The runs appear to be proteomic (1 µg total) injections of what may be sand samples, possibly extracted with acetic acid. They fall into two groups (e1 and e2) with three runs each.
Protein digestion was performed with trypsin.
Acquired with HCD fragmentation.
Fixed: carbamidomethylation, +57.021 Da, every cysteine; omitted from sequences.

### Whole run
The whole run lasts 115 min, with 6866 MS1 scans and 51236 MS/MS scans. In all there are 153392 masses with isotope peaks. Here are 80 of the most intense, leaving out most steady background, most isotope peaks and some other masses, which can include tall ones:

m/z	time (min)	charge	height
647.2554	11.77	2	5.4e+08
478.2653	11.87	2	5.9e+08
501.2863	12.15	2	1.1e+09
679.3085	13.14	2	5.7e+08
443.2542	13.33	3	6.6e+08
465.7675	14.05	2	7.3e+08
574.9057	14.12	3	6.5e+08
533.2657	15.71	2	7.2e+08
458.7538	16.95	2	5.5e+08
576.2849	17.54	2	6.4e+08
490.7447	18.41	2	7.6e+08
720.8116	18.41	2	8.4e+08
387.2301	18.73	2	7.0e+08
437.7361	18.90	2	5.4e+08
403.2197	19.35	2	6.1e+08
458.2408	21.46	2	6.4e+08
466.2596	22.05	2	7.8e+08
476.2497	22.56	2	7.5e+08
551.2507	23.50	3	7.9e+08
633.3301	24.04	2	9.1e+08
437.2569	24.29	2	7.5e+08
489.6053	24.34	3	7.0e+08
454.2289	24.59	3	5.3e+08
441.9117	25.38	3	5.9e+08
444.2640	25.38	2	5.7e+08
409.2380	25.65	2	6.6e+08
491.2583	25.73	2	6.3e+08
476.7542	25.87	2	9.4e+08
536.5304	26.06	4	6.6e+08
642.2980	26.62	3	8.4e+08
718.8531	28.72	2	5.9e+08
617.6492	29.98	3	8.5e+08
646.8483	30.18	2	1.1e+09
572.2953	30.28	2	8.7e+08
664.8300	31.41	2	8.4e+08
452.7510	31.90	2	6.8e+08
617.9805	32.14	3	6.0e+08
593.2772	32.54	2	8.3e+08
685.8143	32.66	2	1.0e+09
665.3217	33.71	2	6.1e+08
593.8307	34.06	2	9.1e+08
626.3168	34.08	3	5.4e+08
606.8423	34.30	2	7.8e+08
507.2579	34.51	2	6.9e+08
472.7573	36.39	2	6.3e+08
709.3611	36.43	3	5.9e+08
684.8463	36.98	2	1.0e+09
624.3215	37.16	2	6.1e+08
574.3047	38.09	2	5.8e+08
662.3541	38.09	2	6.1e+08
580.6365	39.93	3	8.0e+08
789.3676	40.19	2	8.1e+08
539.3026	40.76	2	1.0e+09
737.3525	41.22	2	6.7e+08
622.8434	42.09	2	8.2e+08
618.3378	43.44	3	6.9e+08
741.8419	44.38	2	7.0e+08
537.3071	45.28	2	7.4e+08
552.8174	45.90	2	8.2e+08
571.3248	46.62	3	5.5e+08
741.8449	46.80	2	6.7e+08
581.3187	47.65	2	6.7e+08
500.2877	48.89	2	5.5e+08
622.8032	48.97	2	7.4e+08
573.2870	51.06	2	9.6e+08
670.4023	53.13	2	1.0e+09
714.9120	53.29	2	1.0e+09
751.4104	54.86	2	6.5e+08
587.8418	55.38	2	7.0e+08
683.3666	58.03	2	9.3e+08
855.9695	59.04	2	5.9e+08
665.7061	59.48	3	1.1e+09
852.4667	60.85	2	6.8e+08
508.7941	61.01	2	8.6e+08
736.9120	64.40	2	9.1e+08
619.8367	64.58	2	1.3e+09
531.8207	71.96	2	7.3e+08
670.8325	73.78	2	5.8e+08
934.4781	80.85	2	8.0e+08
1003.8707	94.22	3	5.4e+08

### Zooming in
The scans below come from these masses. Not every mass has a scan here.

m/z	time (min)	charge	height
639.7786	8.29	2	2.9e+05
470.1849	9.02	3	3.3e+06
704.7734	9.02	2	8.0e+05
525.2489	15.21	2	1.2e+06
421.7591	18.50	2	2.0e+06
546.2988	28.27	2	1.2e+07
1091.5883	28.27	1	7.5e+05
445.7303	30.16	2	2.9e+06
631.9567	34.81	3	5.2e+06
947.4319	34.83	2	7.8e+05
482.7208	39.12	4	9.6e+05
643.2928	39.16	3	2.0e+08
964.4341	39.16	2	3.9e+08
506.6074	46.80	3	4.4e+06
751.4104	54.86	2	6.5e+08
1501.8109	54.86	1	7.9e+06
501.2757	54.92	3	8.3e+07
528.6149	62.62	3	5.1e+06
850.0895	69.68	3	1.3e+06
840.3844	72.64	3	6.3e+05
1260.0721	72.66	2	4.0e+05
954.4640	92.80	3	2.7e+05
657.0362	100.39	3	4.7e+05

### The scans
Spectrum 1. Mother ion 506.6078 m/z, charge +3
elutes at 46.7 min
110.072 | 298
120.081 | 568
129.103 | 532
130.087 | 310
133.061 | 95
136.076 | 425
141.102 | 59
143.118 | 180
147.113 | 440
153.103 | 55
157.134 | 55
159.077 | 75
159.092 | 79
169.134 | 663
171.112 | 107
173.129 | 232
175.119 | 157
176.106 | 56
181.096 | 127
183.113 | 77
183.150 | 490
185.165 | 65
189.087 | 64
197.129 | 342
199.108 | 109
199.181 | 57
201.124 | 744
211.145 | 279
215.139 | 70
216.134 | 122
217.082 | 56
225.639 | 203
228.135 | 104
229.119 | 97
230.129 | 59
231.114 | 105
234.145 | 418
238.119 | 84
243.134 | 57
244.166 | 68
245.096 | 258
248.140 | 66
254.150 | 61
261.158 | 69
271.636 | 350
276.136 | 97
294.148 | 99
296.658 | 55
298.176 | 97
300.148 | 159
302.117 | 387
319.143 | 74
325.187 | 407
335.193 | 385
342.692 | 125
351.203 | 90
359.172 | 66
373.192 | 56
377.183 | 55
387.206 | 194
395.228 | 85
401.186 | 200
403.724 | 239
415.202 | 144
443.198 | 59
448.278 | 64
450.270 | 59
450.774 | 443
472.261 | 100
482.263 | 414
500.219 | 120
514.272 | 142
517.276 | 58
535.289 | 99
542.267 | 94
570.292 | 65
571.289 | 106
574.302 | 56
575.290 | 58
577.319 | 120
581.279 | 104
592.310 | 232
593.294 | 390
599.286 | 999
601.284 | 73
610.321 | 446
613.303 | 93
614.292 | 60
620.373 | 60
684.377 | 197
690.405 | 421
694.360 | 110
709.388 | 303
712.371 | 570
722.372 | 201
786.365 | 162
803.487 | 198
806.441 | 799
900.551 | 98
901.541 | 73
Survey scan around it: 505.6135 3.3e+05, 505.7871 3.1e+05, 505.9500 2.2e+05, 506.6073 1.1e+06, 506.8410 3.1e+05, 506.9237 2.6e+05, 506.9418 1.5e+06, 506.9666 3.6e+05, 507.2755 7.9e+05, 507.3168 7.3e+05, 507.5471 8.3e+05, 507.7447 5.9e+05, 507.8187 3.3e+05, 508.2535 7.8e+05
What each peak is: y1 +K = 147.11, y2 +S = 234.15, y3 +T = 335.19, y4 +F = 482.26, y5 +Q = 610.32, y6 +V = 709.39, y7 +P = 806.44, y7++ = 403.72, b2 +VP = 197.13, b3 +T = 298.18, b4 +P = 395.23, b5 +M(+15.99) = 542.27, b6 +G = 599.29, b7 +L = 712.37, y1-H2O = 129.10, y1-NH3 = 130.09, y2-H2O = 216.13, y3-H2O++ = 159.09, y5-H2O = 592.31, y5-NH3 = 593.29, y5-H2O++ = 296.66, b6-CH4SO = 535.29, b6-H2O = 581.28, b7-H2O = 694.36, a2 = 169.13, a5 = 514.27, a6 = 571.29, a7 = 684.38, int(GL-CO) = 143.12, int(GL) = 171.11, int(PT-H2O) = 181.10, int(LP-CO) = 183.15, int(TS) = 189.09, int(PT) = 199.11, int(LP) = 211.15, int(VQ) = 228.14, int(PM(+15.99)) = 245.10, int(QF-CO) = 248.14, int(QF) = 276.14, int(PM(+15.99)G) = 302.12, int(PVQ) = 325.19, int(QFT-H2O) = 359.17, int(QFT) = 377.18, int(PM(+15.99)GL) = 415.20, int(PTPM(+15.99)) = 443.20, int(PTPM(+15.99)G) = 500.22, int(PTPM(+15.99)GL) = 613.30, imm(F) = 120.08
Possible sequences:
#1 VPTPM(+15.99)GLPVQFTSK (98%)

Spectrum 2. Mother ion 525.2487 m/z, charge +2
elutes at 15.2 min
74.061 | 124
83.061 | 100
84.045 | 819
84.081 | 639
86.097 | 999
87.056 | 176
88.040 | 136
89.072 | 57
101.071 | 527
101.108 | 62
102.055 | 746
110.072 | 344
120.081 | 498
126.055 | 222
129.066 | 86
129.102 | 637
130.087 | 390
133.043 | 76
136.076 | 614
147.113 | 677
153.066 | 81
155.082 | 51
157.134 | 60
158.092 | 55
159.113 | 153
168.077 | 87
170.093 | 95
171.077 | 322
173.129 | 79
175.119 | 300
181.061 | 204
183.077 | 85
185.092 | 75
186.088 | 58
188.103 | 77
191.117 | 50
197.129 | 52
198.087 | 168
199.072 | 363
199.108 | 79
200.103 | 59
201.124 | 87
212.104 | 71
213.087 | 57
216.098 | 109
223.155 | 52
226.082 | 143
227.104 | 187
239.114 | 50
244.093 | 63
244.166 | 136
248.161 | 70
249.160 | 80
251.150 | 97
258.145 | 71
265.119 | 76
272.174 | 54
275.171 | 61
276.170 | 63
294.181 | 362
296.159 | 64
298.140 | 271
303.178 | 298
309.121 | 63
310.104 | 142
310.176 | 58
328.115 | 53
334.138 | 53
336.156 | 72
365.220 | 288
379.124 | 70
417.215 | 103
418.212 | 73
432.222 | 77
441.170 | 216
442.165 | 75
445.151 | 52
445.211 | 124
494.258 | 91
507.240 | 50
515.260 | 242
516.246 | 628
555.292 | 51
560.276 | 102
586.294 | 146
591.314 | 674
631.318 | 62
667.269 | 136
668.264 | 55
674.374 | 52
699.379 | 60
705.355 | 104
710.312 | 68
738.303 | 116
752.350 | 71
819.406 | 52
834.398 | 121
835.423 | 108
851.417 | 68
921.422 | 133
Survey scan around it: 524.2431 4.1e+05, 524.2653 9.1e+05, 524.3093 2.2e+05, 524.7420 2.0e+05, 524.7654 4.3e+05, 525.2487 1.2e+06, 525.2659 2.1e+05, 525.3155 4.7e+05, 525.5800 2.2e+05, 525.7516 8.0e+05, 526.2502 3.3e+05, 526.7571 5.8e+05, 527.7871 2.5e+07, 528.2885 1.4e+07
What each peak is: y1 +K = 147.11, y2 +F = 294.18, y3 +A = 365.22, y4 +E = 494.26, y5 +P = 591.31, y5++ = 296.16, y6 +N = 705.36, y7 +E = 834.40, y8 +S = 921.42, b2 +QS = 216.10, y1-H2O = 129.10, y1-NH3 = 130.09, y2-H2O = 276.17, b2-H2O = 198.09, b2-NH3 = 199.07, b3-NH3 = 328.12, b4-H2O = 441.17, b6-H2O = 667.27, b7-H2O = 738.30, a1 = 101.07, a2 = 188.10, prec-H2O++ = 516.25, int(PEA) = 298.14, int(PEAF) = 445.21, imm(E-H2O) = 84.05, imm(K-NH3) = 84.08, imm(N) = 87.06, imm(K) = 101.11, imm(E) = 102.06, imm(F) = 120.08
Possible sequences:
#1 QSENPEAFK (99%)

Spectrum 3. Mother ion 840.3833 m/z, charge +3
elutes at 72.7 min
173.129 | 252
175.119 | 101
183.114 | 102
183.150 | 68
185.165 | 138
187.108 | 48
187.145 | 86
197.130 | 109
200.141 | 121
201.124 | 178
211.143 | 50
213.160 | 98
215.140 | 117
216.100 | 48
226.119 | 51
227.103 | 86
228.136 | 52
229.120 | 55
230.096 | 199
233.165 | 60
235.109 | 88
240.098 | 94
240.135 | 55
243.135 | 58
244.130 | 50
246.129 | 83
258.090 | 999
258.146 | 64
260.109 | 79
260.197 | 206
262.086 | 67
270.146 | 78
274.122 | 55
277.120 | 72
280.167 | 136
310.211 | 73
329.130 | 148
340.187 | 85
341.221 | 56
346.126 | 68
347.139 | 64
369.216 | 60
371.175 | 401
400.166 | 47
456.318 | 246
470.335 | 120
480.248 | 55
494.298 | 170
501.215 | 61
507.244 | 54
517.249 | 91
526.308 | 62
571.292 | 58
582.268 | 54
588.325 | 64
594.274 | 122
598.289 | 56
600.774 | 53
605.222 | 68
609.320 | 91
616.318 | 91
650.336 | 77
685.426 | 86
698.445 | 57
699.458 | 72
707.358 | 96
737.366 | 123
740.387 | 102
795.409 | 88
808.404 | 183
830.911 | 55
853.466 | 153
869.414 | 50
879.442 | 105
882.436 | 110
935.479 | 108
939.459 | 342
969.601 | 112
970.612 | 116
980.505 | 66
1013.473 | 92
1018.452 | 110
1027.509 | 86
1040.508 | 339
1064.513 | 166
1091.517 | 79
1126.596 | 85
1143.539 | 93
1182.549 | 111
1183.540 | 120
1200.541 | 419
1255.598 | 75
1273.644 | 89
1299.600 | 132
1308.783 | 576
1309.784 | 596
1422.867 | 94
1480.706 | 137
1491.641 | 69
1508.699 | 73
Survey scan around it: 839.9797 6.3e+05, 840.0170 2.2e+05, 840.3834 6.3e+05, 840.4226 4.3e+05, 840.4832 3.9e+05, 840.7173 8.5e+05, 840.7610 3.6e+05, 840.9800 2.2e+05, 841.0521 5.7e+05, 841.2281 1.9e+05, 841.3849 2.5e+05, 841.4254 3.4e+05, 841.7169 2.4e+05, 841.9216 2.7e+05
What each peak is: y2 +LK = 260.20, y4 +SF = 494.30, y5 +D = 609.32, y6 +W = 795.41, y7 +S = 882.44, y8 +G = 939.46, y9 +T = 1040.51, y10 +C = 1200.54, y10++ = 600.77, y11 +V = 1299.60, b2 +VS = 187.11, b3 +C = 347.14, b5 +LG = 517.25, b6 +V = 616.32, b10 = 1018.45, b3-H2O = 329.13, int(GVT-H2O) = 240.14, int(GVT) = 258.15, int(GMA) = 260.11, int(TED) = 346.13
Possible sequences:
#1 VSCLGVTEDGMAVCTGSWDSFLK (99%)

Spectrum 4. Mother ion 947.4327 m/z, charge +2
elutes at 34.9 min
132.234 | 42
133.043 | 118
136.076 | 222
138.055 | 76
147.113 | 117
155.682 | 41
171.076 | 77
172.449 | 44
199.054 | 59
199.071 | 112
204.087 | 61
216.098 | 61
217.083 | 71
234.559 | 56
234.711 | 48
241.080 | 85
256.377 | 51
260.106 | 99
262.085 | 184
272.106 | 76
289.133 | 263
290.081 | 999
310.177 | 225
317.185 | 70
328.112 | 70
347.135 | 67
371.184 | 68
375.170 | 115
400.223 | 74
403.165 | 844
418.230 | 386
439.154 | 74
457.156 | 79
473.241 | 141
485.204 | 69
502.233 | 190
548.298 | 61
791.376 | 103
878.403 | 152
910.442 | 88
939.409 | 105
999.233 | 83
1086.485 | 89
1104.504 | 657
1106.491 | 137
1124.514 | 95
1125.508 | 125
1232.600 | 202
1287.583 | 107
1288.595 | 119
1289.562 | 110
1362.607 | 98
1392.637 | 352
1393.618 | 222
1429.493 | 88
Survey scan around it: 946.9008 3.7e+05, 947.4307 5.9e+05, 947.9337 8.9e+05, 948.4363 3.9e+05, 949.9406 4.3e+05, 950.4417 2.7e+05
What each peak is: y1 +K = 147.11, y2 +Y = 310.18, y3 +Y = 473.24, y6 +GNF = 791.38, y7 +S = 878.40, y9 +PE = 1104.50, y10 +K = 1232.60, y11 +C = 1392.64, b2 +CE = 290.08, b3 +L = 403.17, b4 +V = 502.23, y9-H2O = 1086.49, a1 = 133.04, a2 = 262.09, a3 = 375.17, int(ES-H2O) = 199.07, int(ES) = 217.08, int(VC) = 260.11, int(CK) = 289.13, imm(Y) = 136.08
Possible sequences:
#1 CELVCKPESGNFYYK (99%)

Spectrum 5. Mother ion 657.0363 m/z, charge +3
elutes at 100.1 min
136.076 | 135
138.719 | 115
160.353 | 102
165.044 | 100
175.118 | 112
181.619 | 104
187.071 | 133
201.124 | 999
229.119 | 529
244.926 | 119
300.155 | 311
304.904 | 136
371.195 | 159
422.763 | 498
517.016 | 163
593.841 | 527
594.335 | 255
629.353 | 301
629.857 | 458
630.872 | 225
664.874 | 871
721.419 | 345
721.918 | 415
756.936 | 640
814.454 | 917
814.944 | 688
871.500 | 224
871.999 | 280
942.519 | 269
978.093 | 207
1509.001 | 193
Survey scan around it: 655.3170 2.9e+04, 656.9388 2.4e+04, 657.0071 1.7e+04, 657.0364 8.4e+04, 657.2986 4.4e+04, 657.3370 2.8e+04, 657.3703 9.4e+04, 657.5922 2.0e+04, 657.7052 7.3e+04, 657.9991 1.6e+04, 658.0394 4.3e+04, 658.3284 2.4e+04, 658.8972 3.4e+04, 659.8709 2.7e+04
What each peak is: y1 +R = 175.12, y7++ = 422.76, y11++ = 593.84, y12++ +A = 629.35, y13++ +A = 664.87, y14++ +L = 721.42, y15++ +A = 756.94, y16++ +D = 814.45, b2 +DL = 229.12, y8-NH3 = 942.52, a2 = 201.12, int(DA) = 187.07, int(IDA) = 300.16, int(DALA) = 371.20, y12++ M+1 = 629.86, y14++ M+1 = 721.92
Possible sequences:
#1 DLIDALAAGGLDFVLGRPR (99%)

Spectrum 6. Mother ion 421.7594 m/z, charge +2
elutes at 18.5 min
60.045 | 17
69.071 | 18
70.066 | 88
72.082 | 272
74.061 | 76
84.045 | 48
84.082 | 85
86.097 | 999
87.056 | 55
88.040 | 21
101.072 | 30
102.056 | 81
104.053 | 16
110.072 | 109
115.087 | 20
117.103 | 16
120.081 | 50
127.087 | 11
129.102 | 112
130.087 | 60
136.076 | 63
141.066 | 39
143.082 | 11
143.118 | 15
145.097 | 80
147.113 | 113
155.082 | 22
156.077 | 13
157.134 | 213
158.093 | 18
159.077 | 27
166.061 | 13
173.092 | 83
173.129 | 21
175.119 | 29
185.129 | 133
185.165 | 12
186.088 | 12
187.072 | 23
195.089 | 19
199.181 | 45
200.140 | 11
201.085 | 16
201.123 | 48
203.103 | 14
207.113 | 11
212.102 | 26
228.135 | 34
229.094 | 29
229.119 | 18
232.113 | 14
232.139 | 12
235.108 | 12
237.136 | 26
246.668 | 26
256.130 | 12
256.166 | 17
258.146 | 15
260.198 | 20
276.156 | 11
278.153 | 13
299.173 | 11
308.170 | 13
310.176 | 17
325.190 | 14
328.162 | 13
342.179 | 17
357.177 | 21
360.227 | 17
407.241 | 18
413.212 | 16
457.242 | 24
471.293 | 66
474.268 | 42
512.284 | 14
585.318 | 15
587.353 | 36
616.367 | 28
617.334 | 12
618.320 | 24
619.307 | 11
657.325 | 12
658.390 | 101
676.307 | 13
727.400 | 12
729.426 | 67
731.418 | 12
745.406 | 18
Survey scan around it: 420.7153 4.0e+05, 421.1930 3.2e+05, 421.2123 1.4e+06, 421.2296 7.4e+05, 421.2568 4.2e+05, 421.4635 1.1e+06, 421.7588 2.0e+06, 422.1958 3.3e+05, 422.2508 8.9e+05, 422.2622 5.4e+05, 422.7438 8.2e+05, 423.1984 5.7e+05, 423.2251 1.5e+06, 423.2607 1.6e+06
What each peak is: y1 +K = 147.11, y3 +NV = 360.23, y4 +N = 474.27, y5 +L = 587.35, y6 +A = 658.39, y7 +A = 729.43, b2 +LA = 185.13, b3 +A = 256.17, y1-H2O = 129.10, y1-NH3 = 130.09, y4-NH3 = 457.24, a2 = 157.13, int(AA-CO) = 115.09, int(AA) = 143.08, int(LN-CO) = 200.14, int(LN) = 228.14, int(NN) = 229.09, int(ALN) = 299.17, int(NNV) = 328.16, int(LNN) = 342.18, int(ALNN) = 413.21, imm(V) = 72.08, imm(K-NH3) = 84.08, imm(L/I) = 86.10, imm(N) = 87.06
Possible sequences:
#1 LAALNNVK (99%)

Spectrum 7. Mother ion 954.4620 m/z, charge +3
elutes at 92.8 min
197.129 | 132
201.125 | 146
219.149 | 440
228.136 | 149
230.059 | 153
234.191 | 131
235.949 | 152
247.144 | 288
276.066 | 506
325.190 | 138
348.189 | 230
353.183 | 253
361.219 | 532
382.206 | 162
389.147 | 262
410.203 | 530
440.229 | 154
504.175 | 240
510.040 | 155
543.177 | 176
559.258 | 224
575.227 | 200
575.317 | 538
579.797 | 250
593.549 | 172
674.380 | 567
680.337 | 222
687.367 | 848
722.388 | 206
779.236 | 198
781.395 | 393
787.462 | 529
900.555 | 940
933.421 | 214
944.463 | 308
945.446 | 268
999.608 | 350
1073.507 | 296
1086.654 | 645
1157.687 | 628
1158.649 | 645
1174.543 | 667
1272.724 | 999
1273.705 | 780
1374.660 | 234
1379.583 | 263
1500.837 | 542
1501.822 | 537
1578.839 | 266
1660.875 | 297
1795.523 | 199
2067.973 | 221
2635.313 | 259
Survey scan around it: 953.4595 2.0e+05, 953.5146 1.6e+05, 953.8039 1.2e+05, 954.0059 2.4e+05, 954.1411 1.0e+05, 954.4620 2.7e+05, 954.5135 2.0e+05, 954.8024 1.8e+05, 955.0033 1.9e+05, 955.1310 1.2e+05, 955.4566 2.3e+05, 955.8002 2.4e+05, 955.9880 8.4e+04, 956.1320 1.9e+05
What each peak is: y5 = 680.34, y6 +T = 781.40, y7 +Y = 944.46, y8 +E = 1073.51, y9 +T = 1174.54, y11 +TV = 1374.66
Possible sequences:
#1 GTATDIAVLN(+0.98)ASIEETVTEYTYDNLR selected as M+1 (55%)
#2 GTATDIAVLNASIEETVTEYTYDNLR selected as M+2 (5%)

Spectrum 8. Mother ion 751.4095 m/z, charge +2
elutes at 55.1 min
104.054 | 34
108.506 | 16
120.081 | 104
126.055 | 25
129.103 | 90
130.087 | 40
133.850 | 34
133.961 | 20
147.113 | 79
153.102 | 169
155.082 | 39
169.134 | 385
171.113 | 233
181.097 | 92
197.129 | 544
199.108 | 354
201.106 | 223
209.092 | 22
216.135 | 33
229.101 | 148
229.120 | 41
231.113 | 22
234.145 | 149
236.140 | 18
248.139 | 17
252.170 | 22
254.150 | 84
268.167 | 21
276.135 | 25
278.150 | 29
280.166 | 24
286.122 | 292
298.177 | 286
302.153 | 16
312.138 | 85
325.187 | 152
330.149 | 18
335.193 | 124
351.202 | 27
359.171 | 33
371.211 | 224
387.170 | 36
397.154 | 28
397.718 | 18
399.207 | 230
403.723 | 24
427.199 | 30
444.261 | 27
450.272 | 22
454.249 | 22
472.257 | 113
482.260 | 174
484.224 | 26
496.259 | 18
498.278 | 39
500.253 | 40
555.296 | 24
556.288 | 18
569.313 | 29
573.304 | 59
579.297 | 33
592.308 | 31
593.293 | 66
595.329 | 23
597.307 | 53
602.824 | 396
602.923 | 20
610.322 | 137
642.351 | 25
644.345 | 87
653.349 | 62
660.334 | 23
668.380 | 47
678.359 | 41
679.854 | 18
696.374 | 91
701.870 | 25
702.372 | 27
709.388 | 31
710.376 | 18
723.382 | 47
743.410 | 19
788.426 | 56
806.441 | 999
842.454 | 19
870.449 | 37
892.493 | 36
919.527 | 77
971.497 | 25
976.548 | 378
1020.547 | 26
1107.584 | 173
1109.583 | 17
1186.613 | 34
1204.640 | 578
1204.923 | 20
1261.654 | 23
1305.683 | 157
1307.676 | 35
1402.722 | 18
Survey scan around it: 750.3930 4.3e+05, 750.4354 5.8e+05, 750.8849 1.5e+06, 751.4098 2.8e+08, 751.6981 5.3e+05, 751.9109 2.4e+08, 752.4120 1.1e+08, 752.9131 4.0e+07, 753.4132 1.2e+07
Relative to scan 1, the neutral mass is about 16.00 Da lighter. The peaks in common include that scan's y1, y2, y3, y4, y5, y6, y7 and y7++. Moved by the same mass: scan 1's b7 to 696.37.
What each peak is: y1 +K = 147.11, y2 +S = 234.15, y3 +T = 335.19, y4 +F = 482.26, y5 +Q = 610.32, y6 +V = 709.39, y7 +P = 806.44, y7++ = 403.72, y8 +L = 919.53, y9 +G = 976.55, y10 +M = 1107.58, y11 +P = 1204.64, y11++ = 602.82, y12 +T = 1305.68, y12++ = 653.35, y13++ +P = 701.87, b2 +VP = 197.13, b3 +T = 298.18, b7 = 696.37, b9 +PV = 892.49, b10 +Q = 1020.55, y1-H2O = 129.10, y1-NH3 = 130.09, y2-H2O = 216.14, y5-H2O = 592.31, y5-NH3 = 593.29, y7-H2O = 788.43, y12-H2O++ = 644.35, b3-H2O = 280.17, b7-H2O = 678.36, a2 = 169.13, a7 = 668.38, int(GL) = 171.11, int(PT-H2O) = 181.10, int(PT) = 199.11, int(PM-CO) = 201.11, int(PM) = 229.10, int(QF-CO) = 248.14, int(GLP) = 268.17, int(QF) = 276.14, int(PMG) = 286.12, int(MGL) = 302.15, int(TPM-H2O) = 312.14, int(PVQ) = 325.19, int(TPM) = 330.15, int(TPMG) = 387.17, int(PMGL) = 399.21, int(PTPM) = 427.20, int(PVQF) = 472.26, int(PTPMG) = 484.22, int(PMGLP) = 496.26, int(PVQFT) = 573.30, int(PMGLPV) = 595.33, int(PTPMGL) = 597.31, int(PVQFTS) = 660.33, imm(M) = 104.05, imm(F) = 120.08, y13++ M+1 = 702.37
Possible sequences:
#1 VPTPMGLPVQFTSK (99%)

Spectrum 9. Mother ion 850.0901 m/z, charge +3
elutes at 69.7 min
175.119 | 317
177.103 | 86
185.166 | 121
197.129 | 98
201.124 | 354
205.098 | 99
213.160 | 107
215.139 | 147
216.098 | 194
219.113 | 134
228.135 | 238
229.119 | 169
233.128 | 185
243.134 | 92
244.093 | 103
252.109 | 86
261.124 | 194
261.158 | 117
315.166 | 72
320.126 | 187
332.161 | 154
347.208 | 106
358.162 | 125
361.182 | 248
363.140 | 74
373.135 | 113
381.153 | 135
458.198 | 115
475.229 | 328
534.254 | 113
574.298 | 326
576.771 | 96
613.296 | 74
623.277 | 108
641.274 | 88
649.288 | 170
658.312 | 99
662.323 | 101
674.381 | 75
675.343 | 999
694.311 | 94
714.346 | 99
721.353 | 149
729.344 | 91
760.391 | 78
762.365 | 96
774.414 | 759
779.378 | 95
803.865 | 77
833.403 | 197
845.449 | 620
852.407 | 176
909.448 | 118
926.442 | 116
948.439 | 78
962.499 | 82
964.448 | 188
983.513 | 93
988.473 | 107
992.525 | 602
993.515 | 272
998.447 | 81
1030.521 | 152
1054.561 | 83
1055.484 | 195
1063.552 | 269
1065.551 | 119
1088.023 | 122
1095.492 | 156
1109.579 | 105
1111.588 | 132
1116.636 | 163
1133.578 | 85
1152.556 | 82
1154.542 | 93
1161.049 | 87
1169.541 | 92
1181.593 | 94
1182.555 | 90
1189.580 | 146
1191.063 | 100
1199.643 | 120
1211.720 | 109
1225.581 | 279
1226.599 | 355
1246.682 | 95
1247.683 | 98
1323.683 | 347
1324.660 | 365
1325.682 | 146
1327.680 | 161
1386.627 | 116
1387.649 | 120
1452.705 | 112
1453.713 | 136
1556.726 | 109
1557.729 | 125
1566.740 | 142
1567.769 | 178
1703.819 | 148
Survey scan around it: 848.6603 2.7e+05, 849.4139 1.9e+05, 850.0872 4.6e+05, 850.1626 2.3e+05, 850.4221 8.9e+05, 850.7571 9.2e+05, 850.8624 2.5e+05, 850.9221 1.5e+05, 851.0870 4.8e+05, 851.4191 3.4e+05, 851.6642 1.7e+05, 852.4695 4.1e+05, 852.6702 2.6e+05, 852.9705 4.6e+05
What each peak is: y1 +R = 175.12, y3 +GE = 361.18, y4 +N = 475.23, y5 +V = 574.30, y6 +T = 675.34, y7 +V = 774.41, y9 +FA = 992.53, y10 +A = 1063.55, y11 +Y = 1226.60, y12 +P = 1323.68, y13 +E = 1452.71, y14 +N = 1566.74, y20++ = 1161.05, y21++ +G = 1189.58, b3 +AVG = 228.14, b8 = 845.45, b11 +HNE = 1225.58, b11++ = 613.30, b14 +PYA = 1556.73, b15 +F = 1703.82, b15++ = 852.41, y4-NH3 = 458.20, y6-NH3 = 658.31, y20-NH3++ = 1152.56, b7-H2O = 714.35, int(GF-CO) = 177.10, int(VT) = 201.12, int(GF) = 205.10, int(LE-CO) = 215.14, int(NE-CO) = 216.10, int(AF) = 219.11, int(DL) = 229.12, int(PY-CO) = 233.13, int(LE) = 243.13, int(NE) = 244.09, int(HN) = 252.11, int(PY) = 261.12, int(TVN) = 315.17, int(GFD) = 320.13, int(PYA) = 332.16, int(DLE) = 358.16, int(HNE-H2O) = 363.14, int(HNE) = 381.15, y13 M+1 = 1453.71, b14 M+1 = 1557.73
Possible sequences:
#1 AVGFDLEIHNEPYAFAVTVNGER (99%)

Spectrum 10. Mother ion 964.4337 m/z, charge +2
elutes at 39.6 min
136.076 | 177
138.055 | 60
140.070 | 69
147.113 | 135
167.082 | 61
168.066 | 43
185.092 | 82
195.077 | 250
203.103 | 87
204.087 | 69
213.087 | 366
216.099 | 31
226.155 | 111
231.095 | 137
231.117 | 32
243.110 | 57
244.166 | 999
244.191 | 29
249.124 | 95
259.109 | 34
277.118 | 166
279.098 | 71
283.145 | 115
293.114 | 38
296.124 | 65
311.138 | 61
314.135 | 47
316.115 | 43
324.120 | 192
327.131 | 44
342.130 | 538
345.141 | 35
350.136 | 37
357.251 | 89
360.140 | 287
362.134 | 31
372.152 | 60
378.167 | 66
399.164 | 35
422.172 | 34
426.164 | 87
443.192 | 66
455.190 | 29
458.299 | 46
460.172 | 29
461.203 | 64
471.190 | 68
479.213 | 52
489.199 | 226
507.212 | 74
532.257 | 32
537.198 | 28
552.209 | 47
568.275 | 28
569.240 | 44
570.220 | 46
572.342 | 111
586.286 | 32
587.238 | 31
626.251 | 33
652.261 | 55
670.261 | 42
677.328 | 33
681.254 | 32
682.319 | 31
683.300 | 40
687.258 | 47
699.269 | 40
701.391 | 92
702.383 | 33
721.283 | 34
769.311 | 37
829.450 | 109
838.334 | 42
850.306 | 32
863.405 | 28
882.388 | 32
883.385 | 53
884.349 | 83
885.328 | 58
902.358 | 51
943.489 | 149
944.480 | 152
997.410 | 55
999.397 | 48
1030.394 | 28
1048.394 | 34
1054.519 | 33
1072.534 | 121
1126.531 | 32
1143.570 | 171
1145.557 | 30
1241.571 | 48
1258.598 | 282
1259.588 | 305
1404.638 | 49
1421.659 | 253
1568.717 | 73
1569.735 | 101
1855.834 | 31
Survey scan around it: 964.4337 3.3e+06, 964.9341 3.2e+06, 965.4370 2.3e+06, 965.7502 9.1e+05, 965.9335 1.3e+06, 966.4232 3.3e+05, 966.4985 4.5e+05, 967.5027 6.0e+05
What each peak is: y1 +K = 147.11, y2 +P = 244.17, y3 +I = 357.25, y4 +T = 458.30, y5 +N = 572.34, y6 +E = 701.39, y7 +Q = 829.45, y8 +N = 943.49, y9 +E = 1072.53, y10 +A = 1143.57, y11 +D = 1258.60, y12 +Y = 1421.66, y13 +F = 1568.72, b2 +ET = 231.10, b3 +E = 360.14, b4 +F = 507.21, y2-H2O = 226.16, y9-H2O = 1054.52, y10-NH3 = 1126.53, y11-NH3 = 1241.57, y12-NH3 = 1404.64, b2-H2O = 213.09, b3-H2O = 342.13, b4-H2O = 489.20, b5-H2O = 652.26, b7-H2O = 838.33, a2 = 203.10, a4 = 479.21, int(NT) = 216.10, int(NQ) = 243.11, int(EF-CO) = 249.12, int(EF-H2O) = 259.11, int(EF) = 277.12, int(YD) = 279.10, int(FY-CO) = 283.15, int(FY) = 311.14, int(DAE) = 316.12, int(ENT-H2O) = 327.13, int(ENT) = 345.14, int(YDA) = 350.14, int(ENQ) = 372.15, int(TEF) = 378.17, int(FYD) = 426.16, int(AENQ) = 443.19, imm(Y) = 136.08
Possible sequences:
#1 ETEFYDAENQENTIPK (99%)

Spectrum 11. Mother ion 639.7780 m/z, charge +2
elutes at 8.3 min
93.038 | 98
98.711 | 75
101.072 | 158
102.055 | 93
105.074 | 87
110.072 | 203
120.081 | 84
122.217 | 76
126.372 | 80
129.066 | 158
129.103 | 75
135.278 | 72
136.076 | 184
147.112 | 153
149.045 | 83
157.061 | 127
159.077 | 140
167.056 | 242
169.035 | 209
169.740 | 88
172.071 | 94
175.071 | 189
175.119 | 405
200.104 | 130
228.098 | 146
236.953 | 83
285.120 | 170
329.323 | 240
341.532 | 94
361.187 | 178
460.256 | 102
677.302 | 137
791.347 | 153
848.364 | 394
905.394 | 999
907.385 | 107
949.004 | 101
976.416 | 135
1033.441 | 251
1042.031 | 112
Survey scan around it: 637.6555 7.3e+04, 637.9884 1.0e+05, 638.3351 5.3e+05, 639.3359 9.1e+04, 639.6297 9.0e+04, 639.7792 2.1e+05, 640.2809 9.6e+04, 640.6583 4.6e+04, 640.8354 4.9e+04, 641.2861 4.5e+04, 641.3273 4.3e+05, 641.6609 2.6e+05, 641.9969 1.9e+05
What each peak is: y1 +R = 175.12, y3 +AD = 361.19, y4 +V = 460.26, y6 +GC = 677.30, y8 +GG = 791.35, y9 +G = 848.36, y10 +G = 905.39, y11 +A = 976.42, y12 +G = 1033.44, b2 +SS = 175.07, b2-H2O = 157.06, b3-H2O = 228.10, b4-H2O = 285.12, int(AG-CO) = 101.07, int(AG) = 129.07, int(SA) = 159.08, int(GGG) = 172.07, int(AGA) = 200.10
Possible sequences:
#1 SSAGAGGGGGCVADR (99%)

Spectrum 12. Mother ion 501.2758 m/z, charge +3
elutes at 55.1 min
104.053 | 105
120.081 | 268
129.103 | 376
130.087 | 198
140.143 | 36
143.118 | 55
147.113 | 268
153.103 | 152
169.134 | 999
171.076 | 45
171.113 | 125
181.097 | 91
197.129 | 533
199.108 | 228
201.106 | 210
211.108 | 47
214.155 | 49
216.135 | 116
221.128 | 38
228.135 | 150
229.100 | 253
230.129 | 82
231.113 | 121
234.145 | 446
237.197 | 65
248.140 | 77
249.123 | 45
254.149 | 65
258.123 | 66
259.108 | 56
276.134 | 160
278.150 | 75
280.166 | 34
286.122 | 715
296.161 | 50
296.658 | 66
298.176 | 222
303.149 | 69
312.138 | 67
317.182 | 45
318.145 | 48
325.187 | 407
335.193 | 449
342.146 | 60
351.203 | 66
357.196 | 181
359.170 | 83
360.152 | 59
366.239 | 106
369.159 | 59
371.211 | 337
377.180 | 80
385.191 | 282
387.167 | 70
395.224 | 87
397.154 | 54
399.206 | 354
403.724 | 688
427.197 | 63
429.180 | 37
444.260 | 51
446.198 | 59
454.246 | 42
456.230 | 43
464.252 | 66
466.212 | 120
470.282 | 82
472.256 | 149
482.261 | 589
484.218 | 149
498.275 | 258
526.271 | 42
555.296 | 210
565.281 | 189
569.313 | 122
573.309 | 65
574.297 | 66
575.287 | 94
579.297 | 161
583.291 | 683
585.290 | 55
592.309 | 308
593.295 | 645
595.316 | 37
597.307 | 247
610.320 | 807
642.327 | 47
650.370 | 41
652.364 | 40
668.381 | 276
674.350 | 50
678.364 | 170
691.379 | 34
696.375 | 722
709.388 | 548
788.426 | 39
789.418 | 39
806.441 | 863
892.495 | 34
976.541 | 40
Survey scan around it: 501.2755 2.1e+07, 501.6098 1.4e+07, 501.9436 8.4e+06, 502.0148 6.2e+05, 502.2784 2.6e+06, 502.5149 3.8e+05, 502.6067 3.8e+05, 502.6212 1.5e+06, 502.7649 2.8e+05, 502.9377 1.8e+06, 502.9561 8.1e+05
Same neutral mass as scan 8, in a different charge state and at about the same time. Shared peaks include that scan's y2, y3, y4, y5, y6, y7, y7++ and y9.
What each peak is: y1 +K = 147.11, y2 +S = 234.15, y3 +T = 335.19, y4 +F = 482.26, y5 +Q = 610.32, y6 +V = 709.39, y7 +P = 806.44, y7++ = 403.72, y9 +GL = 976.54, b2 +VP = 197.13, b3 +T = 298.18, b5 +PM = 526.27, b6 +G = 583.29, b7 +L = 696.38, b9 +PV = 892.50, y1-H2O = 129.10, y1-NH3 = 130.09, y2-H2O = 216.14, y3-H2O = 317.18, y4-H2O = 464.25, y5-H2O = 592.31, y5-NH3 = 593.30, y5-H2O++ = 296.66, y6-H2O = 691.38, y7-H2O = 788.43, y7-NH3 = 789.42, b3-H2O = 280.17, b6-H2O = 565.28, b7-H2O = 678.36, a2 = 169.13, a5 = 498.28, a6 = 555.30, a7 = 668.38, int(GL-CO) = 143.12, int(GL) = 171.11, int(PT-H2O) = 181.10, int(PT) = 199.11, int(PM-CO) = 201.11, int(FT-CO) = 221.13, int(VQ) = 228.14, int(PM) = 229.10, int(FT-H2O) = 231.11, int(QF-CO) = 248.14, int(FT) = 249.12, int(QF) = 276.13, int(PTP-H2O) = 278.15, int(PMG) = 286.12, int(PTP) = 296.16, int(PVQ) = 325.19, int(QFT-H2O) = 359.17, int(QFT) = 377.18, int(TPMG) = 387.17, int(PMGL) = 399.21, int(PVQF) = 472.26, int(PTPMGL) = 597.31, imm(M) = 104.05, imm(F) = 120.08
Possible sequences:
#1 VPTPMGLPVQFTSK (99%)

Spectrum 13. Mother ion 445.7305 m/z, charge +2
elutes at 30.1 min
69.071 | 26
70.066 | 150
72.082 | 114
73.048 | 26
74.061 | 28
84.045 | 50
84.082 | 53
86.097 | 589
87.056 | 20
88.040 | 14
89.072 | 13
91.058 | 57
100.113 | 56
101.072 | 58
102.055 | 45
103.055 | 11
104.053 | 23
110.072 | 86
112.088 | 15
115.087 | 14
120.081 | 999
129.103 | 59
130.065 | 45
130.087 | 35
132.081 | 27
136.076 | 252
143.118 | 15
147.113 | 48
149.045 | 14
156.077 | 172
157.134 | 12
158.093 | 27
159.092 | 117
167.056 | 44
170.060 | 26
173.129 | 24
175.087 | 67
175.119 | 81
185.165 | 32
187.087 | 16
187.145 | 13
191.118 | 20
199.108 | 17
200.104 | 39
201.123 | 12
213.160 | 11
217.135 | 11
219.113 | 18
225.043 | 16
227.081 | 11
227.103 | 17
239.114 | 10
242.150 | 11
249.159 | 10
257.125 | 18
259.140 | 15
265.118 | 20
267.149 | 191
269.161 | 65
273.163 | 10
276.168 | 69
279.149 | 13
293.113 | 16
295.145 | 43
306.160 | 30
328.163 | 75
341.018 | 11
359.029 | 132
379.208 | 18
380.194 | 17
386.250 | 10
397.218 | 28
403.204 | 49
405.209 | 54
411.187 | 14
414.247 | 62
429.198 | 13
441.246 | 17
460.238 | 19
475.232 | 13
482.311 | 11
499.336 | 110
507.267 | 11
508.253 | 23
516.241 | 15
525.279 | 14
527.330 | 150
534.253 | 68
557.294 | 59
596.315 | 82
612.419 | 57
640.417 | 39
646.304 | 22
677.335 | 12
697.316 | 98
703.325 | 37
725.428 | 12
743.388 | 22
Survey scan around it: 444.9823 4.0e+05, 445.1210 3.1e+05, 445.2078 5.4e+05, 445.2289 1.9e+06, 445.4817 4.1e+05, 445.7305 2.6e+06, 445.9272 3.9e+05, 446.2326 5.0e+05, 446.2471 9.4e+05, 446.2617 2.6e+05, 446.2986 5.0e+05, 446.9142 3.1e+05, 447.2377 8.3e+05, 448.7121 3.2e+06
What each peak is: y1 +H = 156.08, y2 +L = 269.16, y3 +Q = 397.22, y4 +Q = 525.28, y5 +A = 596.32, y6 +F = 743.39, b2 +FF = 295.15, y3-H2O = 379.21, y3-NH3 = 380.19, y4-H2O = 507.27, y4-NH3 = 508.25, a2 = 267.15, int(FA-CO) = 191.12, int(AQ) = 200.10, int(FA) = 219.11, int(QL) = 242.15, int(QQ) = 257.13, int(AQQ) = 328.16, int(AQQL) = 441.25, int(FAQQ) = 475.23, imm(Q-NH3) = 84.05, imm(L/I) = 86.10, imm(Q) = 101.07, imm(H) = 110.07, imm(F) = 120.08
Possible sequences:
#1 FFAQQLH (90%)

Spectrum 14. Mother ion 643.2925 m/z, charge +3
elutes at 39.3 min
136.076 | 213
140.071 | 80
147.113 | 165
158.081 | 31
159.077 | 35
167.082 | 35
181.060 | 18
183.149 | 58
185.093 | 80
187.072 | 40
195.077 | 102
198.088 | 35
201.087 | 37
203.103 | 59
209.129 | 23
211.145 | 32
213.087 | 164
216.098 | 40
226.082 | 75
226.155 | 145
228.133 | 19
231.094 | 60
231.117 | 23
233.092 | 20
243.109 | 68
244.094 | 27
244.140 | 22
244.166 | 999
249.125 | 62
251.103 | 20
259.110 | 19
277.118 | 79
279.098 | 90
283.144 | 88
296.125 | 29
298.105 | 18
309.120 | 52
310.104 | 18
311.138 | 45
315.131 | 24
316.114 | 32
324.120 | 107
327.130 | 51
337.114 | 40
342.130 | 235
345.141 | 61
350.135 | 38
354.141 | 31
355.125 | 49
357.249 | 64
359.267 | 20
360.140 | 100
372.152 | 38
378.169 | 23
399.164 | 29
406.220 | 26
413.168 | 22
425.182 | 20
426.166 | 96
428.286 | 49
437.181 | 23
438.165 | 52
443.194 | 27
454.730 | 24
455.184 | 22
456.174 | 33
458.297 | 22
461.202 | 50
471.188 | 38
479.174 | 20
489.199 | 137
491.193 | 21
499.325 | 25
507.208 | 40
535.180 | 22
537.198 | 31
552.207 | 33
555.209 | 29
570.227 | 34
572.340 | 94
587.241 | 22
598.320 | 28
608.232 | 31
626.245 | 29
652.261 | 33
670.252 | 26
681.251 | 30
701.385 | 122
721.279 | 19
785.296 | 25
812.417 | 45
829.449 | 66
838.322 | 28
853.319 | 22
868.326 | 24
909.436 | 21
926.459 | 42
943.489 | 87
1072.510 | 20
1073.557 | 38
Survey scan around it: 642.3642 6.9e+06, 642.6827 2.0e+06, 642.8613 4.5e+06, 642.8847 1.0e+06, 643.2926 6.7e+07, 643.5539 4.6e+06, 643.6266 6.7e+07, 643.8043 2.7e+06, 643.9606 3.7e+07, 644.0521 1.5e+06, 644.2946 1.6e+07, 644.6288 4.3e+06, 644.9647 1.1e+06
The same neutral mass as scan 10, in a different charge state and at about the same time. Recurring here: scan 10's y1, y2, y3, y4, y5, y6, y7 and y8.
What each peak is: y1 +K = 147.11, y2 +P = 244.17, y3 +I = 357.25, y4 +T = 458.30, y5 +N = 572.34, y6 +E = 701.39, y7 +Q = 829.45, y8 +N = 943.49, b2 +ET = 231.09, b3 +E = 360.14, b4 +F = 507.21, b6 +YD = 785.30, y2-H2O = 226.16, y7-NH3 = 812.42, y7-H2O++ = 406.22, y8-NH3 = 926.46, b2-H2O = 213.09, b3-H2O = 342.13, b4-H2O = 489.20, b5-H2O = 652.26, b7-H2O = 838.32, a2 = 203.10, int(DA-CO) = 159.08, int(IP-CO) = 183.15, int(DA) = 187.07, int(NT-H2O) = 198.09, int(AE) = 201.09, int(IP) = 211.15, int(NT) = 216.10, int(EN-H2O) = 226.08, int(NQ) = 243.11, int(EN) = 244.09, int(EF-CO) = 249.13, int(YD-CO) = 251.10, int(EF-H2O) = 259.11, int(EF) = 277.12, int(YD) = 279.10, int(FY-CO) = 283.14, int(DAE-H2O) = 298.11, int(FY) = 311.14, int(AEN) = 315.13, int(DAE) = 316.11, int(ENT-H2O) = 327.13, int(ENT) = 345.14, int(YDA) = 350.14, int(ENQ-H2O) = 354.14, int(ENQ) = 372.15, int(TEF) = 378.17, int(FYD) = 426.17, int(YDAE) = 479.17, int(EFYD) = 555.21, imm(Y) = 136.08
Possible sequences:
#1 ETEFYDAENQENTIPK (99%)

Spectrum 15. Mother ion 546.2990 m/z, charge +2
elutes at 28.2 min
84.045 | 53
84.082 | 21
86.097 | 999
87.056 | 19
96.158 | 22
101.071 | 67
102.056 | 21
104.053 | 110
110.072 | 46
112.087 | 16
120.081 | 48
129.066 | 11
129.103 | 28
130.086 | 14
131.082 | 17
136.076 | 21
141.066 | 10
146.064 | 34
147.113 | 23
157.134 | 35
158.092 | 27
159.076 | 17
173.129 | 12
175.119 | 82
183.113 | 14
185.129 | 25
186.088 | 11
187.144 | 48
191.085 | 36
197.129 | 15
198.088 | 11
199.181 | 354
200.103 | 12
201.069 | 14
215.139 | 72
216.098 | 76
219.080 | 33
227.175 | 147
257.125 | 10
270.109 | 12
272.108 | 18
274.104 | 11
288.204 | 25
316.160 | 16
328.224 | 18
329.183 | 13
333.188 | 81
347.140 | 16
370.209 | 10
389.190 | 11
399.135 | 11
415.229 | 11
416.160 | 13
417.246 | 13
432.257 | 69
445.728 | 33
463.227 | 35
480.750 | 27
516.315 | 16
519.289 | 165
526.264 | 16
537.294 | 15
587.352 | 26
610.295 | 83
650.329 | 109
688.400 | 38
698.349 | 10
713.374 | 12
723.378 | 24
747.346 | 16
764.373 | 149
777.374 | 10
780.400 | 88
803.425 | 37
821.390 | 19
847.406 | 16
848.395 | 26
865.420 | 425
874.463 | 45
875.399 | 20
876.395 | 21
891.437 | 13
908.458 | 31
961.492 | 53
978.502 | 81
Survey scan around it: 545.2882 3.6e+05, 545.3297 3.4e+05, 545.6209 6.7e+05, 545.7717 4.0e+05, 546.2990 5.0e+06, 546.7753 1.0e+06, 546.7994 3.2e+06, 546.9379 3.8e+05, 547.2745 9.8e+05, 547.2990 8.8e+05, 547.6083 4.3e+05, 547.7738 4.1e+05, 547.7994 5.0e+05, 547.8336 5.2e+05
What each peak is: y1 +R = 175.12, y3 +GT = 333.19, y4 +V = 432.26, y5 +S = 519.29, y6 +M = 650.33, y7 +N = 764.37, y8 +T = 865.42, y9 +L = 978.50, b2 +IL = 227.18, b3 +T = 328.22, y1-NH3 = 158.09, y3-NH3 = 316.16, y4-NH3 = 415.23, y7-NH3 = 747.35, y8-H2O = 847.41, y8-NH3 = 848.40, y9-H2O++ = 480.75, a2 = 199.18, prec-H2O++ = 537.29, int(GT-CO) = 131.08, int(GT-H2O) = 141.07, int(GT) = 159.08, int(LT-CO) = 187.14, int(MS-CO) = 191.09, int(LT-H2O) = 197.13, int(TN-H2O) = 198.09, int(MS-H2O) = 201.07, int(LT) = 215.14, int(TN) = 216.10, int(MS) = 219.08, int(LTN) = 329.18, int(TNM) = 347.14, imm(L/I) = 86.10, imm(N) = 87.06, imm(M) = 104.05, imm(R-NH3) = 112.09
Possible sequences:
#1 ILTNMSVGTR (99%)
Likely also present: IAQGIFSNSR, 2+, precursor 546.79. Ions: b2 = 185.13, b4 = 370.21, y4 = 463.23, y5 = 610.30, y6 = 723.38, y7 = 780.40, y8 = 908.46

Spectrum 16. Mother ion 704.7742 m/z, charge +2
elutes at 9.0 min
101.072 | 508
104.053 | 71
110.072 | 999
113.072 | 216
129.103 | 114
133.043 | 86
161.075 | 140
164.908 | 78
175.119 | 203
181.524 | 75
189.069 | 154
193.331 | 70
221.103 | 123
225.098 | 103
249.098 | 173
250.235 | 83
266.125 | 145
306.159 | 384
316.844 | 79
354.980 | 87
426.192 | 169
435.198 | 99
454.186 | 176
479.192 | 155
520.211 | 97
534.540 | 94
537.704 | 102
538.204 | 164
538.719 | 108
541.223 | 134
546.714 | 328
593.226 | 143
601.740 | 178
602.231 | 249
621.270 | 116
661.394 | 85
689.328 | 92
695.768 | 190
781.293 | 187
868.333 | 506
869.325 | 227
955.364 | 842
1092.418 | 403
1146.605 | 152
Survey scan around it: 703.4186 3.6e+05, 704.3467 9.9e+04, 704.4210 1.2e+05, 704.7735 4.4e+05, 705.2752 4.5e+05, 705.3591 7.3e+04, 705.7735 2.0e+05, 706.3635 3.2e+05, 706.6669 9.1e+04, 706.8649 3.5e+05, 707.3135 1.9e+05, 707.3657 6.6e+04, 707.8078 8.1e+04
What each peak is: y1 +R = 175.12, y2 +M = 306.16, y3 +E = 435.20, y5 +GE = 621.27, y6 +C = 781.29, y7 +S = 868.33, y8 +S = 955.36, y9 +H = 1092.42, y9++ = 546.71, b2 +GM = 189.07, b4 +QH = 454.19, b5 +S = 541.22, y9-H2O++ = 537.70, y9-NH3++ = 538.20, y10-H2O++ = 601.74, y10-NH3++ = 602.23, a2 = 161.08, a4 = 426.19, prec-H2O++ = 695.77, int(HS) = 225.10, int(QH) = 266.13, imm(Q) = 101.07, imm(M) = 104.05, imm(H) = 110.07, imm(C(cam)) = 133.04
Possible sequences:
#1 GMQHSSCGEEMR (99%)

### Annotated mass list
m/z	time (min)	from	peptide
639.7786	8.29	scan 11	SSAGAGGGGGCVADR
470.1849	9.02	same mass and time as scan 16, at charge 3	GMQHSSCGEEMR
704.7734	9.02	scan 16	GMQHSSCGEEMR
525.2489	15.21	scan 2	QSENPEAFK
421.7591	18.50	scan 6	LAALNNVK
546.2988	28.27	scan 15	ILTNMSVGTR
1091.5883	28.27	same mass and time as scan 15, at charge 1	ILTNMSVGTR
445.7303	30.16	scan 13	FFAQQLH
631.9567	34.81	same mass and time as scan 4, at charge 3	CELVCKPESGNFYYK
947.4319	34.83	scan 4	CELVCKPESGNFYYK
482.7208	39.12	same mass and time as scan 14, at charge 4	ETEFYDAENQENTIPK
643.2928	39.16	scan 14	ETEFYDAENQENTIPK
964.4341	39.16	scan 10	ETEFYDAENQENTIPK
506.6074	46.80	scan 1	VPTPM(+15.99)GLPVQFTSK
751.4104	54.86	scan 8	VPTPMGLPVQFTSK
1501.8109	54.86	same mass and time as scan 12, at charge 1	VPTPMGLPVQFTSK
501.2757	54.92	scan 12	VPTPMGLPVQFTSK
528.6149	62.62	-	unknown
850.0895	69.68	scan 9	AVGFDLEIHNEPYAFAVTVNGER
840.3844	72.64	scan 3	VSCLGVTEDGMAVCTGSWDSFLK
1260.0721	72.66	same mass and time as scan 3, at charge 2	VSCLGVTEDGMAVCTGSWDSFLK
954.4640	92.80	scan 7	GTATDIAVLN(+0.98)ASIEETVTEYTYDNLR selected as M+1 (uncertain)
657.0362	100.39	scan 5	DLIDALAAGGLDFVLGRPR